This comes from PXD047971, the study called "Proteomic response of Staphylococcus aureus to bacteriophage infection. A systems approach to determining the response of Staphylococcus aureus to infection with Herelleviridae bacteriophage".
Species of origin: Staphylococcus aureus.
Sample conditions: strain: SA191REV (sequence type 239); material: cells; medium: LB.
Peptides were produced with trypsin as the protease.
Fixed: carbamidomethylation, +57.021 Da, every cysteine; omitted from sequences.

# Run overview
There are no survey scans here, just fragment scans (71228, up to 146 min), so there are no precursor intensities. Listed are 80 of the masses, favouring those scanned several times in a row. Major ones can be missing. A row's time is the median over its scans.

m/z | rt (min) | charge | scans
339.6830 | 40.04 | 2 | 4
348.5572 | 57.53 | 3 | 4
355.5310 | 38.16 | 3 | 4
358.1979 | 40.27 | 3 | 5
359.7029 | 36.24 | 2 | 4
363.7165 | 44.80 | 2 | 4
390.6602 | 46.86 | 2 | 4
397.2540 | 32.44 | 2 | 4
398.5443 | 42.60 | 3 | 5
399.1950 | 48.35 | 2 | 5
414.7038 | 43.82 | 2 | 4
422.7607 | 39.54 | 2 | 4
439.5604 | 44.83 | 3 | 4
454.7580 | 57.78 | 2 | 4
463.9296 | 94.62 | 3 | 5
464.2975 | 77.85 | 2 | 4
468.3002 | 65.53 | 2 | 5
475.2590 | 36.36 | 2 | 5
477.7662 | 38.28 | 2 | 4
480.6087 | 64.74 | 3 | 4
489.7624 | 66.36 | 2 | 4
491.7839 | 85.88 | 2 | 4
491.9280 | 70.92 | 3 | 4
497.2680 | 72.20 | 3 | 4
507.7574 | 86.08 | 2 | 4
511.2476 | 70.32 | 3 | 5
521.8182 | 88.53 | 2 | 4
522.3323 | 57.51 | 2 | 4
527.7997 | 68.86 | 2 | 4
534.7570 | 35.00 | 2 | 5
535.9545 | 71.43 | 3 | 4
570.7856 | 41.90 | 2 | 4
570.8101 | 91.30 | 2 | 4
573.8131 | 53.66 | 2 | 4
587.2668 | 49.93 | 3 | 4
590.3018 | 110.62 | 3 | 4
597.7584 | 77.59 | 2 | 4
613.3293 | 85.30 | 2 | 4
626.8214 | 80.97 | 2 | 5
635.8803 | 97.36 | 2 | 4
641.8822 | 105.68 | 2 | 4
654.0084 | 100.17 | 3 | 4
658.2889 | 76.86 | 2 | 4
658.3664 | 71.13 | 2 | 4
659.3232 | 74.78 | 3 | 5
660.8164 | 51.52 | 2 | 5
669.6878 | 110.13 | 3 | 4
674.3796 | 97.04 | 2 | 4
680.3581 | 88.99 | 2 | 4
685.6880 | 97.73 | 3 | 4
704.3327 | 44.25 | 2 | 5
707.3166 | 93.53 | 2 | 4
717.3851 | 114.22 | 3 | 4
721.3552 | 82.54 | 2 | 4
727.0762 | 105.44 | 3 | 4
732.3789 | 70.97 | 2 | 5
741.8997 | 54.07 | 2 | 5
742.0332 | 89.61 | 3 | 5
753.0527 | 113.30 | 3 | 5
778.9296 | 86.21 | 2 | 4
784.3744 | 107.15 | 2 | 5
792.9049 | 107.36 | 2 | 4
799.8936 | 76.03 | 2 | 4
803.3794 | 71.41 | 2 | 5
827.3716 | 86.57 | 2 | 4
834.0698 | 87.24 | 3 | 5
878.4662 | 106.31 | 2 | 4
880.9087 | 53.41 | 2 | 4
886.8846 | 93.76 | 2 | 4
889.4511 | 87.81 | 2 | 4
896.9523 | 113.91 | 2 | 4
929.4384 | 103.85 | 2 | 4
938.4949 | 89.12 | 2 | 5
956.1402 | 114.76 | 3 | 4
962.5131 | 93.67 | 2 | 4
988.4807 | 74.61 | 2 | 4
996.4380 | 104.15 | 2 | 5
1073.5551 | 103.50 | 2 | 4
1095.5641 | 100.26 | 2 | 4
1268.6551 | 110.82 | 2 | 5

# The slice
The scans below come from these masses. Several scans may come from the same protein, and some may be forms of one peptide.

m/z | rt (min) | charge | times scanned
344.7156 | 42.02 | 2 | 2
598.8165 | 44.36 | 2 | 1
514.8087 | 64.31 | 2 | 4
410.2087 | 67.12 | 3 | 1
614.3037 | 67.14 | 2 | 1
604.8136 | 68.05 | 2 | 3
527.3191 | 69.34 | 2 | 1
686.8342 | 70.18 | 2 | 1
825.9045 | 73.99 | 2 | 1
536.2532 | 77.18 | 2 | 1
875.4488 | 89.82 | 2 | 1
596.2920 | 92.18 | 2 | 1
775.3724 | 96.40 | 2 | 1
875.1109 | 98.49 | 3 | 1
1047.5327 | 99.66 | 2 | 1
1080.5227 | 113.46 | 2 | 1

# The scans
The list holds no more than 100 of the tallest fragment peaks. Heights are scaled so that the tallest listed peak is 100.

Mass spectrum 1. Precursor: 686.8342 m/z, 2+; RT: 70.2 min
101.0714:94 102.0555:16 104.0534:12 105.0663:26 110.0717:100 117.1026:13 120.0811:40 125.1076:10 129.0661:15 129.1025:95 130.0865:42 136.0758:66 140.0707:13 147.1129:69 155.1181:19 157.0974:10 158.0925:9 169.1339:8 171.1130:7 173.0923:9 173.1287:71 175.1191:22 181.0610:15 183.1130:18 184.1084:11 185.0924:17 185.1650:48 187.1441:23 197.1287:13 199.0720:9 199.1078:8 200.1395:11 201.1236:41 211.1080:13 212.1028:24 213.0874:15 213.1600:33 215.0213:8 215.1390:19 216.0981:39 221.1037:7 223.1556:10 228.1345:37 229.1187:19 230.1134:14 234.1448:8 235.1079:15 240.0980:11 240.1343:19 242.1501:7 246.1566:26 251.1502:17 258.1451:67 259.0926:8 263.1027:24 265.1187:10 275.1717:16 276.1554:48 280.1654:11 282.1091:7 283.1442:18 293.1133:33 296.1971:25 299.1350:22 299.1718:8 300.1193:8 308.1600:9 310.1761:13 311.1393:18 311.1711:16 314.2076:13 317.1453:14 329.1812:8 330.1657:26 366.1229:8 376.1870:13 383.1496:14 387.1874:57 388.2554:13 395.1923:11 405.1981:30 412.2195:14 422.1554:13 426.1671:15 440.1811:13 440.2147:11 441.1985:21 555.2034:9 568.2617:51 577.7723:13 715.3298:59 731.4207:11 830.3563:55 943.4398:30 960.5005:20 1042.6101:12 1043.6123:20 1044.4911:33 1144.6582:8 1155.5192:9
Peptide candidates:
  LSQTLDFYEEK, 99%
Labelled peaks: y1-H2O+ (129.1025), Imm-Q (101.0714), a2+ (173.1287), y1+ (147.1129), y2-H2O+ (258.1451), Imm-Y (136.0758), y5+ (715.3298), y3-H2O+ (387.1874), y6+ (830.3563), y4+ (568.2617), y2+ (276.1554), y1-NH3+ (130.0865), b2+ (201.1236), Imm-F (120.0811), y8+ (1044.4911), y3+ (405.1981), y7+ (943.4398), int. TLD (330.1657), int. SQT-H2O (299.1350), b2-H2O+ (183.1130), Imm-E (102.0555), b3-H2O+ (311.1711), int. DFY (426.1671), int. SQT (317.1453), b4-H2O+ (412.2195), int. LDF (376.1870), int. YEE (422.1554), y9-H2O++ (577.7723), int. FYE (440.1811), y9-NH3+ (1155.5192), b3+ (329.1812)

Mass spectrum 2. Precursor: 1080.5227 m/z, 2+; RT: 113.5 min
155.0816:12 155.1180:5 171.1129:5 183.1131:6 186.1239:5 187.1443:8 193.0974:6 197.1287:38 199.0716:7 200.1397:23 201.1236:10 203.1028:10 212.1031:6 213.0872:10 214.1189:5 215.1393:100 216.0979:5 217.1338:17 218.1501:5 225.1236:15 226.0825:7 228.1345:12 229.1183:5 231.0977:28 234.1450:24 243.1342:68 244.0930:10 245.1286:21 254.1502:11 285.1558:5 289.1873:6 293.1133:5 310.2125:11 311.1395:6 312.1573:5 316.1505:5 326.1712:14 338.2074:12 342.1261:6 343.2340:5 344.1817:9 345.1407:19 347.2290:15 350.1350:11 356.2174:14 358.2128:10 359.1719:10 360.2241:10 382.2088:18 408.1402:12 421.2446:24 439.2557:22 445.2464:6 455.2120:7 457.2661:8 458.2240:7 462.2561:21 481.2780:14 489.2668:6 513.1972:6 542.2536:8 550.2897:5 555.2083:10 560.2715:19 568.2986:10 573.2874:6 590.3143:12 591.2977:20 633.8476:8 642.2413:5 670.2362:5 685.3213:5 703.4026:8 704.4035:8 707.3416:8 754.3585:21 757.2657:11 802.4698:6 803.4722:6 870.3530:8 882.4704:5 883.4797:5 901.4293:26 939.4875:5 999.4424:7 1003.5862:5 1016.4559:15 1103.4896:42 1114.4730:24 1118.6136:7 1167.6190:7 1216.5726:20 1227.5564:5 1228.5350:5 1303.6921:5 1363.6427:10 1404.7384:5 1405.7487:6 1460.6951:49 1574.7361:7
Peptide candidates:
  EIITENPFLSDFYEDISK, 99%
Labelled peaks: a2+ (215.1393), b2+ (243.1342), y12+ (1460.6951), y9+ (1103.4896), int. TE (231.0977), y7+ (901.4293), y2+ (234.1450), b4-H2O+ (439.2557), int. PF (245.1286), y6+ (754.3585), y4+ (462.2561), y5+ (591.2977), y10+ (1216.5726), int. PFLSD (560.2715), int. TEN (345.1407), int. PF-CO (217.1338), y8+ (1016.4559), b2-H2O+ (225.1236), y3+ (347.2290), int. ITE-H2O (326.1712), b3+ (356.2174), int. YED (408.1402), b3-H2O+ (338.2074), int. SDF (350.1350), int. TE-CO (203.1028), int. EN (244.0930), int. TE-H2O (213.0872), b5-H2O+ (568.2986), int. PFL (358.2128), y11+ (1363.6427), int. NPF (359.1719), int. DFYE (555.2083), int. LS (201.1236), int. ITE (344.1817), int. PFLSDF (707.3416), b4+ (457.2661), y13+ (1574.7361), int. ITEN (458.2240), int. EN-H2O (226.0825), int. FY (311.1395), int. LS-H2O (183.1131), int. PFLS (445.2464), int. SDFY (513.1972), int. NP (212.1031), y5-H2O+ (573.2874), int. LSD (316.1505), int. YE (293.1133), int. EN-CO (216.0979), int. DI (229.1183)
Probably mixed in: NIPGVQVTTAQGLNVLDITNADSLVITEAAAK, charge 3, m/z 1079.58; its peaks: y2+ (218.1501), b2+ (228.1345), y3+ (289.1873), y4+ (360.2241), b4+ (382.2088), b5+ (481.2780), y5+ (489.2668), y6+ (590.3143), y7+ (703.4026), y8+ (802.4698)

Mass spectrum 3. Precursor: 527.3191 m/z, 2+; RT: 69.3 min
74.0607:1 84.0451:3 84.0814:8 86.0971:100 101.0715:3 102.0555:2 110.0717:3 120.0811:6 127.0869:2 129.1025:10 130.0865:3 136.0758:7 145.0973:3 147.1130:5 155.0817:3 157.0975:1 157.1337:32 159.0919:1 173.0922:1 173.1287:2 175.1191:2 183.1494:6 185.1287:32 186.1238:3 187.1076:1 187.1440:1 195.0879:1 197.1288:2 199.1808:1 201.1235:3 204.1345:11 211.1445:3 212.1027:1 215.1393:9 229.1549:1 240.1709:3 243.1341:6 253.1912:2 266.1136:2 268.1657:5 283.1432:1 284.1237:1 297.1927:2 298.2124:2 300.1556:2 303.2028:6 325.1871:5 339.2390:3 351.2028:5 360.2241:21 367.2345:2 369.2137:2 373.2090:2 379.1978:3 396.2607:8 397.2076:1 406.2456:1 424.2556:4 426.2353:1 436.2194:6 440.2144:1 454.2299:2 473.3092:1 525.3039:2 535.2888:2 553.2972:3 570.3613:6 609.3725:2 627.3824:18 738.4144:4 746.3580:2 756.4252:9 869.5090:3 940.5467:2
Peptide candidates:
  IAIEGPIGVGK, 99%
Labelled peaks: Imm-L/I (86.0971), b2+ (185.1287), a2+ (157.1337), y4+ (360.2241), y7+ (627.3824), y2+ (204.1345), y1-H2O+ (129.1025), int. IE-CO (215.1393), y8+ (756.4252), Imm-K-NH3 (84.0814), y6+ (570.3613), y3+ (303.2028), int. PI-CO (183.1494), int. IE (243.1341), int. GPIG (325.1871), int. GPI (268.1657), y1+ (147.1130), int. PIGVG (424.2556), y8-H2O+ (738.4144), Imm-E-H2O (84.0451), y9+ (869.5090), y2-H2O+ (186.1238), int. GP (155.0817), y1-NH3+ (130.0865), int. PI (211.1445), Imm-E (102.0555), y10+ (940.5467), int. IEG (300.1556), int. GP-CO (127.0869), int. EGP-H2O (266.1136), int. PIGV (367.2345), b3+ (298.2124), int. IEGP (397.2076), y5+ (473.3092), y2-NH3+ (187.1076), int. GV (157.0975), int. EGP (284.1237)

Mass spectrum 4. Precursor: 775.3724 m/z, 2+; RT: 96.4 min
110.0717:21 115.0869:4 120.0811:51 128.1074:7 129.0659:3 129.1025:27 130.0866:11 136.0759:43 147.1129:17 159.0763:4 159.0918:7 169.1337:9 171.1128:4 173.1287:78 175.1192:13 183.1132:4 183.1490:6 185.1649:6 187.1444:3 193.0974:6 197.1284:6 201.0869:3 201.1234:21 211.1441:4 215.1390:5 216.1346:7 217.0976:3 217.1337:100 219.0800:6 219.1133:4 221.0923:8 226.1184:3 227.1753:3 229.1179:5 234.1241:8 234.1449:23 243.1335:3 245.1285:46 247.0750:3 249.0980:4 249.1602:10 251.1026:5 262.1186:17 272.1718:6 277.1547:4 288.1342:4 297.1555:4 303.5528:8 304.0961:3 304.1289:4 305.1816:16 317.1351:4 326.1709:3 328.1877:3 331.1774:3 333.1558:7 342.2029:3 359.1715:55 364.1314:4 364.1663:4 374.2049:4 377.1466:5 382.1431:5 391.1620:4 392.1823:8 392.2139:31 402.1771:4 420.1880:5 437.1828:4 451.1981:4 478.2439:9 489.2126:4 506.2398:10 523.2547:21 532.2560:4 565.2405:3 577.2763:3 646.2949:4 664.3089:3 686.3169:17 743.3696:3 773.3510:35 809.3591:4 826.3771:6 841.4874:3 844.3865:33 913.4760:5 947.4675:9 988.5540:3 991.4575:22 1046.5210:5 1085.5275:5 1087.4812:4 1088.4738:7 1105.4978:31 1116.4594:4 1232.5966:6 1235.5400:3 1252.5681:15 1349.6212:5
Peptide candidates:
  SIPFNFASYMSASK, 99%
Labelled peaks: int. PF-CO (217.1337), a2+ (173.1287), int. PFN (359.1715), Imm-F (120.0811), int. PF (245.1285), Imm-Y (136.0759), y7+ (773.3510), y8+ (844.3865), y4+ (392.2139), y10+ (1105.4978), y1-H2O+ (129.1025), y2+ (234.1449), y9+ (991.4575), y5+ (523.2547), b2+ (201.1234), y6+ (686.3169), int. FN (262.1186), y1+ (147.1129), y3+ (305.1816), y11+ (1252.5681), y1-NH3+ (130.0866), int. PFNF (506.2398), int. FN-CO (234.1241), y2-H2O+ (216.1346), int. NFA (333.1558), y10-NH3+ (1088.4738), int. MS (219.0800), y8-H2O+ (826.3771), int. IP-CO (183.1490), int. NFAS (420.1880), y12+ (1349.6212), int. SY (251.1026), int. SYM (382.1431), int. MSAS (377.1466), int. IP (211.1441), int. FA (219.1133), b2-H2O+ (183.1132), int. AS (159.0763), y10-H2O+ (1087.4812), int. SYM-H2O (364.1314), y4-H2O+ (374.2049), int. PFNFAS (664.3089), y11-NH3+ (1235.5400), int. PFNFA (577.2763)

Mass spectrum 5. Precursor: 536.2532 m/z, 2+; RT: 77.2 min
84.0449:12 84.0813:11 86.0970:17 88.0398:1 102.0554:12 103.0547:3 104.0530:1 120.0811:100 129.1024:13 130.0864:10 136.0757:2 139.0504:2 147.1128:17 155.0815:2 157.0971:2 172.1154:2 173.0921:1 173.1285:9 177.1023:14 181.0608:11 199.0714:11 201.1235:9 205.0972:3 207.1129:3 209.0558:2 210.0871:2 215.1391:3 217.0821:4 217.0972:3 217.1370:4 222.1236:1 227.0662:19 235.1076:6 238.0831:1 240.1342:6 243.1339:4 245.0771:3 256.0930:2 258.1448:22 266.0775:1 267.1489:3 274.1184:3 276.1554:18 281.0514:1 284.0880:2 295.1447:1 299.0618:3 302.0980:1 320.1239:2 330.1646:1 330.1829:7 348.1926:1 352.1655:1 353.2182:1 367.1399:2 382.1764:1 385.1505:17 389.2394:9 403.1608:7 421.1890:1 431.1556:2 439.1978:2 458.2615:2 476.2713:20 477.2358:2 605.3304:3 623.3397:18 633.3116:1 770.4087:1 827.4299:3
Peptide candidates:
  EDGFFSLEK, 99%
Labelled peaks: Imm-F (120.0811), y2-H2O+ (258.1448), y4+ (476.2713), b2-H2O+ (227.0662), y5+ (623.3397), y2+ (276.1554), Imm-L/I (86.0970), y1+ (147.1128), int. GF-CO (177.1023), y1-H2O+ (129.1024), a1+ (102.0554), Imm-E-H2O (84.0449), Imm-K-NH3 (84.0813), y1-NH3+ (130.0864), int. SL (201.1235), int. SL-CO (173.1285), y3+ (389.2394), int. FSL-H2O (330.1829), int. FS (235.1076), a2+ (217.0821), int. LE (243.1339), int. GF (205.0972), int. FS-H2O (217.0972), y5-H2O+ (605.3304), int. FS-CO (207.1129), int. LE-CO (215.1391), b2+ (245.0771), int. FF-CO (267.1489), y7+ (827.4299), b4-H2O+ (431.1556), b3-H2O+ (284.0880), int. FSLE (477.2358), int. DGF (320.1239), int. GFFS (439.1978), y4-H2O+ (458.2615), int. GFF (352.1655), Imm-D (88.0398), int. SLE (330.1646), y6+ (770.4087), b3+ (302.0980), int. FSL (348.1926), int. FFS (382.1764), int. FF (295.1447)

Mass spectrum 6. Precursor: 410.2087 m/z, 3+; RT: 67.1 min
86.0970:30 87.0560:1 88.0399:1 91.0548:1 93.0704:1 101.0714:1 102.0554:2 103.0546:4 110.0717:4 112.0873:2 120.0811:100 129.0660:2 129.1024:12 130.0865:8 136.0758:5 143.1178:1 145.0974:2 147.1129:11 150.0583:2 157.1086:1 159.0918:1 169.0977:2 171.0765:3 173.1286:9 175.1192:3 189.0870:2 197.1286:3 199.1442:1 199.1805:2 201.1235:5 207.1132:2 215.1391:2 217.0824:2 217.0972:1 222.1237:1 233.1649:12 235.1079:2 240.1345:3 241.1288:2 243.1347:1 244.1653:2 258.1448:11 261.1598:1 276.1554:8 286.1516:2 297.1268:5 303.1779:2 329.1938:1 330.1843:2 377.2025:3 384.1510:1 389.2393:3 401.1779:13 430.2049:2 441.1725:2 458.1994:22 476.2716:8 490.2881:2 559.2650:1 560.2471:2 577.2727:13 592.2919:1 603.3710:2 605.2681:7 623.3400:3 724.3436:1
Peptide candidates:
  REDGFFSLEK selected as M+1, 90%
Labelled peaks: Imm-F (120.0811), Imm-L/I (86.0970), b4+ (458.1994), a5+ (577.2727), b3+ (401.1779), y1-H2O+ (129.1024), y2-H2O+ (258.1448), y1+ (147.1129), int. SL-CO (173.1286), y2+ (276.1554), y4+ (476.2716), y1-NH3+ (130.0865), b5+ (605.2681), int. SL (201.1235), y3+ (389.2393), y5+ (623.3400), Imm-E (102.0554), Imm-R-NH3 (112.0873), b2+ (286.1516), a4+ (430.2049), int. LE-CO (215.1391), int. FS (235.1079), b4-NH3+ (441.1725), int. FS-CO (207.1132), int. LE (243.1347), b3-NH3+ (384.1510), Imm-D (88.0399), int. FS-H2O (217.0972)

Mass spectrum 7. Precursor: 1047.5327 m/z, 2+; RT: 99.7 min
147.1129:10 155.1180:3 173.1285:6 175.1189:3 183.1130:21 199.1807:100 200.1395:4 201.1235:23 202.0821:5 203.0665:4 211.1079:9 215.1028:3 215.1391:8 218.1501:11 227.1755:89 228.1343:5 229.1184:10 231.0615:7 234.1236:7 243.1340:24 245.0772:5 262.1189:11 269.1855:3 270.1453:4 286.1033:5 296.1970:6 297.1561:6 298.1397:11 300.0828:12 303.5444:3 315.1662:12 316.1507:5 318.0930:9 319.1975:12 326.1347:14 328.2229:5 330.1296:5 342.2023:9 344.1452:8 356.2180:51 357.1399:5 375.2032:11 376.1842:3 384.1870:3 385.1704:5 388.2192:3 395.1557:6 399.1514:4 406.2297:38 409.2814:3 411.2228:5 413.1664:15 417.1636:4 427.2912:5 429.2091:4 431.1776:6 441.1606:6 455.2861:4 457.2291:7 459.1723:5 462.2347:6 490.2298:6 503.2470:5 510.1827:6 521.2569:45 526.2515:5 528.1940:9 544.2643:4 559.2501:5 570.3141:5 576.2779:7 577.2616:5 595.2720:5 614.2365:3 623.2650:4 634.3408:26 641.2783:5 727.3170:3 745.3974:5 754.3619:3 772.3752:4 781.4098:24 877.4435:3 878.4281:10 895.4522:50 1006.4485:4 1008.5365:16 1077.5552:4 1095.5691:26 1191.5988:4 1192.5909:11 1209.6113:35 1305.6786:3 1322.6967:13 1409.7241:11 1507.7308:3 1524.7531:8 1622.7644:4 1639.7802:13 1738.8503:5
Peptide candidates:
  LLEVDDSLNSINFIDSTAK, 99%
Labelled peaks: a2+ (199.1807), b2+ (227.1755), b3+ (356.2180), y8+ (895.4522), y5+ (521.2569), y4+ (406.2297), y11+ (1209.6113), y10+ (1095.5691), y6+ (634.3408), int. LE (243.1340), y7+ (781.4098), y2-NH3+ (201.1235), y9+ (1008.5365), int. EVD-H2O (326.1347), y15+ (1639.7802), y12+ (1322.6967), int. DDS-H2O (300.0828), int. SLN (315.1662), y3+ (319.1975), int. INF (375.2032), y2+ (218.1501), y13+ (1409.7241), int. NF (262.1189), int. DSL-H2O (298.1397), y11-NH3+ (1192.5909), y8-NH3+ (878.4281), int. EV (229.1184), y1+ (147.1129), int. EV-H2O (211.1079), int. DDS (318.0930), int. LEV (342.2023), int. EVD (344.1452), y14+ (1524.7531), int. LE-CO (215.1391), int. NF-CO (234.1236), int. DD (231.0615), int. LEVD (457.2291), int. NFID (490.2298), int. SLN-H2O (297.1561), int. DDSL (431.1776), int. SINF (462.2347), int. EVDD (459.1723), int. LN (228.1343), int. VDD (330.1296), y16+ (1738.8503), a4+ (427.2912), a3+ (328.2229), y5-H2O+ (503.2470), int. DSL (316.1507), b5+ (570.3141), int. NS (202.0821), y15-NH3+ (1622.7644), int. NSIN (429.2091), int. DS (203.0665), b4+ (455.2861), b7+ (772.3752), y2-H2O+ (200.1395), y11-H2O+ (1191.5988), y10-H2O+ (1077.5552), int. VDDS (417.1636), int. FID (376.1842), y12-NH3+ (1305.6786), y8-H2O+ (877.4435), int. VD (215.1028), y4-H2O+ (388.2192), y14-NH3+ (1507.7308), b7-H2O+ (754.3619)

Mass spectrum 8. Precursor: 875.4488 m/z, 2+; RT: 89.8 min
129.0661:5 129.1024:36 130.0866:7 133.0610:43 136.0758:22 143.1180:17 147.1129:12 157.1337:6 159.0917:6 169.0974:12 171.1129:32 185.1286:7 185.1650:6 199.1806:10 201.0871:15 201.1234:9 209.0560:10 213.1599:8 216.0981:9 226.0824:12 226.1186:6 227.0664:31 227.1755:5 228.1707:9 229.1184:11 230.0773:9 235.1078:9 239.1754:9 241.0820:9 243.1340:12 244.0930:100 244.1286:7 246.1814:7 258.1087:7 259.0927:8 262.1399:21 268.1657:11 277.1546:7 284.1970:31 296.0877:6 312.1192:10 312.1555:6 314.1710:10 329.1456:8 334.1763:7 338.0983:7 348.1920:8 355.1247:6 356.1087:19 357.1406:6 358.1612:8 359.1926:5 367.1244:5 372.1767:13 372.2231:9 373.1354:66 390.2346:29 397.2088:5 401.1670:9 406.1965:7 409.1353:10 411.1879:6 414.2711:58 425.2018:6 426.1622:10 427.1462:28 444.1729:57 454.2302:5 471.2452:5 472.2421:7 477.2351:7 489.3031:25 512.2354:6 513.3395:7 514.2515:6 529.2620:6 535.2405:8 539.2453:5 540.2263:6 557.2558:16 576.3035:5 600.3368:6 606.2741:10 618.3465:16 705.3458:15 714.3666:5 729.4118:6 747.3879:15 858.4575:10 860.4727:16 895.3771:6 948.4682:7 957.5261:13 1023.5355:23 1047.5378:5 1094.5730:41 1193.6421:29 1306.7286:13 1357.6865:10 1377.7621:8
Peptide candidates:
  DQEALVAYLEEVKDK, 99%
Labelled peaks: b2+ (244.0930), b3+ (373.1354), b4+ (444.1729), y9+ (1094.5730), y1-H2O+ (129.1024), int. VA (171.1129), b2-NH3+ (227.0664), int. ALV (284.1970), y10+ (1193.6421), y3+ (390.2346), b4-NH3+ (427.1462), y4+ (489.3031), y8+ (1023.5355), Imm-Y (136.0758), y2+ (262.1399), b3-NH3+ (356.1087), int. VA-CO (143.1180), y7+ (860.4727), b5+ (557.2558), y5+ (618.3465), y6+ (747.3879), int. EA (201.0871), int. LEE (372.1767), y11+ (1306.7286), b2-H2O+ (226.0824), y1+ (147.1129), int. LE (243.1340), int. EV (229.1184), b4-H2O+ (426.1622), int. EAL (314.1710), y3-H2O+ (372.2231), int. EV-CO (201.1234), int. EE-H2O (241.0820), int. AY (235.1078), int. VK (228.1707), a2+ (216.0981), int. EE (259.0927), int. AYL (348.1920), int. LV (213.1599), int. YLEE (535.2405), int. EEV (358.1612), int. QEA (329.1456), y12+ (1377.7621), int. AL (185.1286), int. VAY (334.1763), int. AYLE (477.2351), int. QE (258.1087), int. YL (277.1546), y2-H2O+ (244.1286), int. YLE (406.1965), int. EVKD (472.2421), y1-NH3+ (130.0866), int. LV-CO (185.1650), y5-H2O+ (600.3368), b3-H2O+ (355.1247), int. AL-CO (157.1337), a5+ (529.2620), b5-NH3+ (540.2263), int. LEEV (471.2452), b5-H2O+ (539.2453)

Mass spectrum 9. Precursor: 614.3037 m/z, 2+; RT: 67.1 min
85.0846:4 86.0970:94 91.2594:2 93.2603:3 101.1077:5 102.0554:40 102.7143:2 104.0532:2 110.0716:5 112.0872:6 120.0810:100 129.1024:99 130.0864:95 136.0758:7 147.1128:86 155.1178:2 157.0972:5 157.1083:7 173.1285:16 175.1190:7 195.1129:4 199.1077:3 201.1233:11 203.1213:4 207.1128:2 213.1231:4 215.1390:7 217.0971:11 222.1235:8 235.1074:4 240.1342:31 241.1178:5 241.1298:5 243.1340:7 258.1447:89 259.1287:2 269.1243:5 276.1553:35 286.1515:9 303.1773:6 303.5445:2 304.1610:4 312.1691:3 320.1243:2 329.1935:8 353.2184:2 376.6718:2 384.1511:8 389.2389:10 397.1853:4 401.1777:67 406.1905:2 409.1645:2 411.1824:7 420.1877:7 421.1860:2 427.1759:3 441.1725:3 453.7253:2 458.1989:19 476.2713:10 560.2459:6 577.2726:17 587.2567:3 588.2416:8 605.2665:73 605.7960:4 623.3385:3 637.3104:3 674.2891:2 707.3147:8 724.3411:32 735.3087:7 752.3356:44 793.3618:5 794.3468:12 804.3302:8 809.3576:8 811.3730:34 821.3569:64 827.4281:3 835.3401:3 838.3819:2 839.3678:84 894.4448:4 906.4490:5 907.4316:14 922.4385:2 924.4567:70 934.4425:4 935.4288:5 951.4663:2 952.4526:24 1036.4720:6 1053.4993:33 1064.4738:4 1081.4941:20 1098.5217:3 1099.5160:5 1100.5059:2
Compared with scan 5, the neutral mass is about 156.10 Da heavier. The peaks in common include scan 5's y1+, y2+, y3+, y4+, y5+ and y7+. Moved by the same mass: scan 5's b2+ to 401.1777 (b3+ here), b3+ to 458.1989 (b4+ here).
Peptide candidates:
  REDGFFSLEK, 99%
Labelled peaks: Imm-F (120.0810), y1-H2O+ (129.1024), y1-NH3+ (130.0864), Imm-L/I (86.0970), y2-H2O+ (258.1447), y1+ (147.1128), b7+ (839.3678), b5+ (605.2665), a8+ (924.4567), b3+ (401.1777), b7-H2O+ (821.3569), b6+ (752.3356), Imm-E (102.0554), y2+ (276.1553), a7+ (811.3730), a9+ (1053.4993), a6+ (724.3411), b8+ (952.4526), b9+ (1081.4941), b4+ (458.1989), a5+ (577.2726), int. SL-CO (173.1285), int. SL (201.1233), int. FS-H2O (217.0971), y4+ (476.2713), y3+ (389.2389), b2+ (286.1515), b5-NH3+ (588.2416), b3-NH3+ (384.1511), int. LE-CO (215.1390), b6-NH3+ (735.3087), b7++ (420.1877), b7-H2O++ (411.1824), int. LE (243.1340), Imm-R-NH3 (112.0872), Imm-K (101.1077), b8-NH3+ (935.4288), b2-NH3+ (269.1243), b8-H2O+ (934.4425), b9-NH3+ (1064.4738), int. FS (235.1074), precursor-NH3++ (605.7960), y5+ (623.3385), b5-H2O+ (587.2567), y7+ (827.4281), b4-NH3+ (441.1725), y2-NH3+ (259.1287), int. FS-CO (207.1128), int. DGF (320.1243), b6++ (376.6718)

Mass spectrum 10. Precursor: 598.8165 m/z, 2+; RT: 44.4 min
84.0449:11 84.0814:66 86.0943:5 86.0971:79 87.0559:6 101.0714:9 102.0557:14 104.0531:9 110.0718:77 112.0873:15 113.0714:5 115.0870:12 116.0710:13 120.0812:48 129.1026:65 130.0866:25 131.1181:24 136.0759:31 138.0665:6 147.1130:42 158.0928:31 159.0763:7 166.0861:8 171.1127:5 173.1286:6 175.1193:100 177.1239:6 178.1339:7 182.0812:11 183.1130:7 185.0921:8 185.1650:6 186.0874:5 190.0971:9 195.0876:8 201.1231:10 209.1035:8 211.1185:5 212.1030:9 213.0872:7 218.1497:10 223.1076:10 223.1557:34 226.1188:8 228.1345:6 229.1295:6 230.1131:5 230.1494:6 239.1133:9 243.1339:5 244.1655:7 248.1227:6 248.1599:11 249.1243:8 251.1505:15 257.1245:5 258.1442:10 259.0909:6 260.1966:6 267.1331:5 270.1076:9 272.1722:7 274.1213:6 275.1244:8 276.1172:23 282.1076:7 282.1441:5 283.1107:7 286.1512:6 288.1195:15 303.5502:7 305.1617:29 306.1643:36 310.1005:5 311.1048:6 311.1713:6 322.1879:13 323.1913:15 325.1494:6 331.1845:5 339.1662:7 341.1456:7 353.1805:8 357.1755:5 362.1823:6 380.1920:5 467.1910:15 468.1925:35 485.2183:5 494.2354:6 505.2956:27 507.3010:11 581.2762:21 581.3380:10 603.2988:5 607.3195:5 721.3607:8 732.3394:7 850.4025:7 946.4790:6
Peptide candidates:
  HIELNNEVTK, 90%
Labelled peaks: Imm-L/I (86.0971), Imm-H (110.0718), Imm-K-NH3 (84.0814), y1-H2O+ (129.1026), y1+ (147.1130), a2+ (223.1557), y1-NH3+ (130.0866), b2+ (251.1505), Imm-E (102.0557), y2+ (248.1599), Imm-E-H2O (84.0449), b6+ (721.3607), b7+ (850.4025), int. ELN-H2O (339.1662), Imm-N (87.0559), b3-H2O+ (362.1823), y8+ (946.4790), y2-H2O+ (230.1494), int. ELN (357.1755), b3+ (380.1920), b5+ (607.3195)

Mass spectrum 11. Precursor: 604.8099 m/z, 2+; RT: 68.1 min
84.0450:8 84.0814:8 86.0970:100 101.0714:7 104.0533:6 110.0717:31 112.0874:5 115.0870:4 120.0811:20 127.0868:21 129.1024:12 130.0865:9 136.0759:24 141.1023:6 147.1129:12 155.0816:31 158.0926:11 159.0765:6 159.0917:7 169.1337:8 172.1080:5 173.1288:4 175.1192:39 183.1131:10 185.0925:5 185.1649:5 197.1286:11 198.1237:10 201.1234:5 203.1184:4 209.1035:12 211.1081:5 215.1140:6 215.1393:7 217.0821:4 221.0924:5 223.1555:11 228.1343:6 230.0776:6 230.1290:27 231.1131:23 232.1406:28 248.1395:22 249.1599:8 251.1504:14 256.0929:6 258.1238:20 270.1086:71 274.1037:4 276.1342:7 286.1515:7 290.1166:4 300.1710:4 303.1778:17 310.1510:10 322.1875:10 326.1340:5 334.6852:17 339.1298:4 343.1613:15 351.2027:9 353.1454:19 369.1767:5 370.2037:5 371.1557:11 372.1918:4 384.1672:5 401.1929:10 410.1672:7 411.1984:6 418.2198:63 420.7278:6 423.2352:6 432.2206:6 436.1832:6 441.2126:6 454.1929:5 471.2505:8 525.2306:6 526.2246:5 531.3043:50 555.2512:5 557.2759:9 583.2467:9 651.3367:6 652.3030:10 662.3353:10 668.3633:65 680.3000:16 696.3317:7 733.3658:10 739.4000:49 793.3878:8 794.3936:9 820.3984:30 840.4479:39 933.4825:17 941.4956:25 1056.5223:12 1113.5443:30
Peptide candidates:
  QFISAMVEQR, 99%
Labelled peaks: Imm-L/I (86.0970), y1+ (175.1192), y7+ (820.3984), a2+ (248.1395), b2-H2O+ (258.1238), Imm-F (120.0811), y8+ (933.4825), y2+ (303.1778), y1-NH3+ (158.0926), y5+ (662.3353), y6+ (733.3658), Imm-E-H2O (84.0450), y2-NH3+ (286.1515), b2+ (276.1342), a1+ (101.0714), y3+ (432.2206), Imm-M (104.0533), Imm-R-NH3 (112.0874), b3-NH3+ (372.1918), int. SAM (290.1166)

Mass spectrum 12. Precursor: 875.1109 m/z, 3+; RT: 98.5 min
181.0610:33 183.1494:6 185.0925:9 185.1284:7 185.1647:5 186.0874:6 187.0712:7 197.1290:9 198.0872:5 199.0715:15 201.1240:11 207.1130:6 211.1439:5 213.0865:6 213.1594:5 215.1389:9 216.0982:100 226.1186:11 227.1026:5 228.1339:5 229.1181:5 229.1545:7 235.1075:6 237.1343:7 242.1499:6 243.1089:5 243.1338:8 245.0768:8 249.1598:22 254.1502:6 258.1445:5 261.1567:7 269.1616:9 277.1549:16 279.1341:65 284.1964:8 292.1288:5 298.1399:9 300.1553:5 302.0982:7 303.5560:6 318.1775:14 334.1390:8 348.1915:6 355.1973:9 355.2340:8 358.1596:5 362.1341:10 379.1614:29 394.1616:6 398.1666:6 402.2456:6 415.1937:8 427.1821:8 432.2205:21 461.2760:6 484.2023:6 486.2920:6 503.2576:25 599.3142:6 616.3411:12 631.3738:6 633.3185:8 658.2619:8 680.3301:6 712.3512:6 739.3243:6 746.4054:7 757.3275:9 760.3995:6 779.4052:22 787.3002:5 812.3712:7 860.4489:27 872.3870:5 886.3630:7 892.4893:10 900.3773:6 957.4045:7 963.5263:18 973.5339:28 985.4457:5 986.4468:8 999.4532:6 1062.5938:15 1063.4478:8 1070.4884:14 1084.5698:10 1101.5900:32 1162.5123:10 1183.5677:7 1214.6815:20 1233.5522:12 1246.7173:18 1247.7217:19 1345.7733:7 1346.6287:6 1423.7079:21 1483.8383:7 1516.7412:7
Peptide candidates:
  SQYLEDYNQHVAIVALYLANGNK, 99%
Labelled peaks: b2+ (216.0982), b3+ (379.1614), y5+ (503.2576), y7+ (779.4052), y4+ (432.2205), y12+ iso1 (1247.7217), y12+ (1246.7173), y9+ (963.5263), b2-NH3+ (199.0715), y10+ (1062.5938), y3+ (318.1775), y6+ (616.3411), y8+ (892.4893), b3-NH3+ (362.1341), int. VAI (284.1964), y4-NH3+ (415.1937), int. AIVA (355.2340), y2+ (261.1567), y13+ (1345.7733), int. ALYL (461.2760), y6-NH3+ (599.3142), int. ALY (348.1915), int. ANG (243.1089), b2-H2O+ (198.0872), int. LED (358.1596)
Probably mixed in: FSDGEIQINIEESIR, charge 2, m/z 875.44; its peaks: b2+ (235.1075), y5+ (633.3185), y6+ (746.4054), y7+ (860.4489), y8+ (973.5339), y9+ (1101.5900), y10+ (1214.6815)

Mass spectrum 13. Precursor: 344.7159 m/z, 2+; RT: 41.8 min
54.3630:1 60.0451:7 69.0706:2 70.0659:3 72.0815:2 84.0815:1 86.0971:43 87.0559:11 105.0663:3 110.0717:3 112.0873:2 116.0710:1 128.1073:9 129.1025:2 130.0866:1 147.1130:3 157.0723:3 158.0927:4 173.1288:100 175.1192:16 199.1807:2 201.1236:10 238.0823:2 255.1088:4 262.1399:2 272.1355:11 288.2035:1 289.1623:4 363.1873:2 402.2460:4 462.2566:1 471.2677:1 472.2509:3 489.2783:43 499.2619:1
Peptide candidates: unidentified

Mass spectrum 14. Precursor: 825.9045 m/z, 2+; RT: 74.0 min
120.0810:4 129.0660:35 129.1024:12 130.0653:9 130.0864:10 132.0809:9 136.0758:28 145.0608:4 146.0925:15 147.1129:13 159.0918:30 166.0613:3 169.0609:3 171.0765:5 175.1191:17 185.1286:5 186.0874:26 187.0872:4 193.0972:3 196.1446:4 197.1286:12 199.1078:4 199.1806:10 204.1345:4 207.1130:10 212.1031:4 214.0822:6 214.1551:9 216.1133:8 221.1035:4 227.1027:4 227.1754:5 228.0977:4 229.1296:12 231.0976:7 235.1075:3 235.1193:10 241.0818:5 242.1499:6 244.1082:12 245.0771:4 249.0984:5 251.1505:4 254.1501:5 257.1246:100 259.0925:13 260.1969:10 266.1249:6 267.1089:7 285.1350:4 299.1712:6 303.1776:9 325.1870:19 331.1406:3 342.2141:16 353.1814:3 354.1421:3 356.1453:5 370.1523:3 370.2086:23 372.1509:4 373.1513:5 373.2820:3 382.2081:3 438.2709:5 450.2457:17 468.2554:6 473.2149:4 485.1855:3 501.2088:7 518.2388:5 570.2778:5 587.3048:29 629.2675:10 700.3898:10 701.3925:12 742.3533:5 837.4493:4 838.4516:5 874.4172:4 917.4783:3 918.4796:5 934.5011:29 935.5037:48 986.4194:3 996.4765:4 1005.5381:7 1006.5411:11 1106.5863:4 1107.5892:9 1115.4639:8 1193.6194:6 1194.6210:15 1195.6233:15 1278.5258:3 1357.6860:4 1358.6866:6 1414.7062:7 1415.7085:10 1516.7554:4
Peptide candidates:
  SFEHQIEDEYLLK, 90%
Labelled peaks: Imm-Y (136.0758), y1+ (147.1129), y1-H2O+ (129.1024), a2+ (207.1130), y2+ (260.1969), y1-NH3+ (130.0864), b5+ (629.2675), b9+ (1115.4639), b4+ (501.2088), b6+ (742.3533), a4+ (473.2149), Imm-F (120.0810), b8+ (986.4194), b10+ (1278.5258), b2+ (235.1075), y3+ (373.2820)

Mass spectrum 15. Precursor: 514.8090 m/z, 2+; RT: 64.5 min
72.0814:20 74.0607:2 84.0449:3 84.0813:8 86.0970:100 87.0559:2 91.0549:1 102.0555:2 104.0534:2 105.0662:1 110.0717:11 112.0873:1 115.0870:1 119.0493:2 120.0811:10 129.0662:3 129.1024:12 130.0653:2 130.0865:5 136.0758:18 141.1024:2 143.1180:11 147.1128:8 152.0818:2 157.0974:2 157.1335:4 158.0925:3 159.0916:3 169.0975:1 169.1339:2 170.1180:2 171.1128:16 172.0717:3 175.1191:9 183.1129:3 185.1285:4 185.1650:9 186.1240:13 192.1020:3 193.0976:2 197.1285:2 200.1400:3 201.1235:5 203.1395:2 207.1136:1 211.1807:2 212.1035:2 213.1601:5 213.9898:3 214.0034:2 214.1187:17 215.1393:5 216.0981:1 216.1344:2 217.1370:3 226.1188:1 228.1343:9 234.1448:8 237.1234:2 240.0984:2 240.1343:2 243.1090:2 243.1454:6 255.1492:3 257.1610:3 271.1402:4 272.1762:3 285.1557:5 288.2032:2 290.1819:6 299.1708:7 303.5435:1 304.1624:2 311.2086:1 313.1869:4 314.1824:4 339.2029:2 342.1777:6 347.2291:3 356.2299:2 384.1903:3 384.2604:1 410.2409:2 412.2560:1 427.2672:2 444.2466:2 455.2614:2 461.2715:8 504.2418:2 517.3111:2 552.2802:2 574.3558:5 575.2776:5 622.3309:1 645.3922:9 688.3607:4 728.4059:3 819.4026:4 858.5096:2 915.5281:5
Peptide candidates:
  IGGGVAINLSK, 99%
Labelled peaks: Imm-L/I (86.0970), Imm-V (72.0814), int. GGV (214.1187), b2+ (171.1128), y1-H2O+ (129.1024), a2+ (143.1180), b3+ (228.1343), y6+ (645.3922), y2+ (234.1448), Imm-K-NH3 (84.0813), y4+ (461.2715), y1+ (147.1128), int. AIN (299.1708), int. LS (201.1235), y1-NH3+ (130.0865), y5+ (574.3558), y10+ (915.5281), b4+ (285.1557), int. AI (185.1285), int. GGGV (271.1402), int. AI-CO (157.1335), y3+ (347.2291), int. LS-H2O (183.1129), a3+ (200.1400), int. GGG (172.0717), a4+ (257.1610), a6+ (427.2672), Imm-N (87.0559), y4-NH3+ (444.2466), b6+ (455.2614), int. GV (157.0974), y9+ (858.5096), y2-H2O+ (216.1344), int. AINL (412.2560)

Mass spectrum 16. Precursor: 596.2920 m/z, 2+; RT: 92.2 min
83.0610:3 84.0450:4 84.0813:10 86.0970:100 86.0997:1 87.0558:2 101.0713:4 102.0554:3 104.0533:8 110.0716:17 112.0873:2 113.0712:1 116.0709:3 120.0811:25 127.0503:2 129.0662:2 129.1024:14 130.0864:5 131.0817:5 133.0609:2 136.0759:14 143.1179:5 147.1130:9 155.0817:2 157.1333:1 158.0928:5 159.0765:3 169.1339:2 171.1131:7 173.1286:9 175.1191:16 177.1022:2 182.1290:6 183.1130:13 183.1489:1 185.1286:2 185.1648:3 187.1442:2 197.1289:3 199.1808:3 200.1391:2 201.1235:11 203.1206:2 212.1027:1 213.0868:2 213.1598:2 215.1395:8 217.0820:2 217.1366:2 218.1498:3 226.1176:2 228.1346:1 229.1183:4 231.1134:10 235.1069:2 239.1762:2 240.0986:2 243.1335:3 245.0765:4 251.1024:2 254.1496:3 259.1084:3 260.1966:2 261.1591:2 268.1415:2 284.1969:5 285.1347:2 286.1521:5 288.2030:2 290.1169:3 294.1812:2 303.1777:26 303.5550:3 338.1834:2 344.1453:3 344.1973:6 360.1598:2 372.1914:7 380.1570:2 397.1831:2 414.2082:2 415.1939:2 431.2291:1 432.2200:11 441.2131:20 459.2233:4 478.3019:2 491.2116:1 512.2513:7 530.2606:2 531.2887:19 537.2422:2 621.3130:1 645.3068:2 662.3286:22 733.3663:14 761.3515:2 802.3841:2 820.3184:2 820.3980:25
Compared with scan 11, the neutral mass is about 17.04 Da lighter. Recurring here: scan 11's y1+, y2+, y3+, y5+, y6+ and y7+.
Peptide candidates:
  [Gln->pyro-Glu]-QFISAMVEQR, 90%
Labelled peaks: Imm-L/I (86.0970), y2+ (303.1777), Imm-F (120.0811), y7+ (820.3980), y5+ (662.3286), b4-H2O+ (441.2131), y4+ (531.2887), y1+ (175.1191), y6+ (733.3663), int. IS-H2O (183.1130), int. IS (201.1235), y3+ (432.2200), a2+ (231.1134), int. IS-CO (173.1286), Imm-M (104.0533), b3+ (372.1914), b5-H2O+ (512.2513), a3+ (344.1973), y1-NH3+ (158.0928), int. SA-CO (131.0817), y2-NH3+ (286.1521), a1+ (84.0450), Imm-Q (101.0713), b4+ (459.2233), int. VE (229.1183), int. SAM (290.1169), Imm-E (102.0554), int. SA (159.0765), b2+ (259.1084), y7-H2O+ (802.3841), y3-NH3+ (415.1939), b5+ (530.2606), int. FI (261.1591), int. MVE (360.1598), Imm-R-NH3 (112.0873), y5-NH3+ (645.3068), y3-H2O+ (414.2082), a4+ (431.2291)

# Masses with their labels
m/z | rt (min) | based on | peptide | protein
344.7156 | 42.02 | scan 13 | unknown | -
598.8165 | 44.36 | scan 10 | HIELNNEVTK | rir1
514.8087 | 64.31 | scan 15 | IGGGVAINLSK | rir1
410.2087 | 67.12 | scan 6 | REDGFFSLEK selected as M+1 | rir1
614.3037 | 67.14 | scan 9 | REDGFFSLEK | rir1
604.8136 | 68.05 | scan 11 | QFISAMVEQR | rir1
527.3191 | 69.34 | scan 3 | IAIEGPIGVGK | Deoxyguanosine kinase (A0AA40JLH2)
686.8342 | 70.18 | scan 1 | LSQTLDFYEEK | Deoxyguanosine kinase (A0AA40JLH2)
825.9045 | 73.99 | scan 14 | SFEHQIEDEYLLK | Deoxyguanosine kinase (A0AA40JLH2)
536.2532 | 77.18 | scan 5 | EDGFFSLEK | rir1
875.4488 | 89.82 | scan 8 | DQEALVAYLEEVKDK | rir1
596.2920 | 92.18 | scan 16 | [Gln->pyro-Glu]-QFISAMVEQR | rir1
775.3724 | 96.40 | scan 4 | SIPFNFASYMSASK | rir1
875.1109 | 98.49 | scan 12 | SQYLEDYNQHVAIVALYLANGNK | rir1
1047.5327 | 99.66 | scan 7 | LLEVDDSLNSINFIDSTAK | rir1
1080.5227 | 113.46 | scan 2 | EIITENPFLSDFYEDISK | Deoxyguanosine kinase (A0AA40JLH2)

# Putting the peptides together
- Scans 1, 2, 3 and 14: 4 peptides of Deoxyguanosine kinase (QU38_09800, A0AA40JLH2). These scans cover residues 6-16, 23-51 and 140-152 of its 205 residues.
- Scans 4, 5, 6, 7, 8, 9, 10, 11, 12, 15 and 16: 9 peptides of Ribonucleoside-diphosphate reductase (rir1, Q9Z5C8). These scans cover residues 28-37, 39-63, 104-117, 130-152, 157-166, 190-208 and 213-223 of its 718 residues.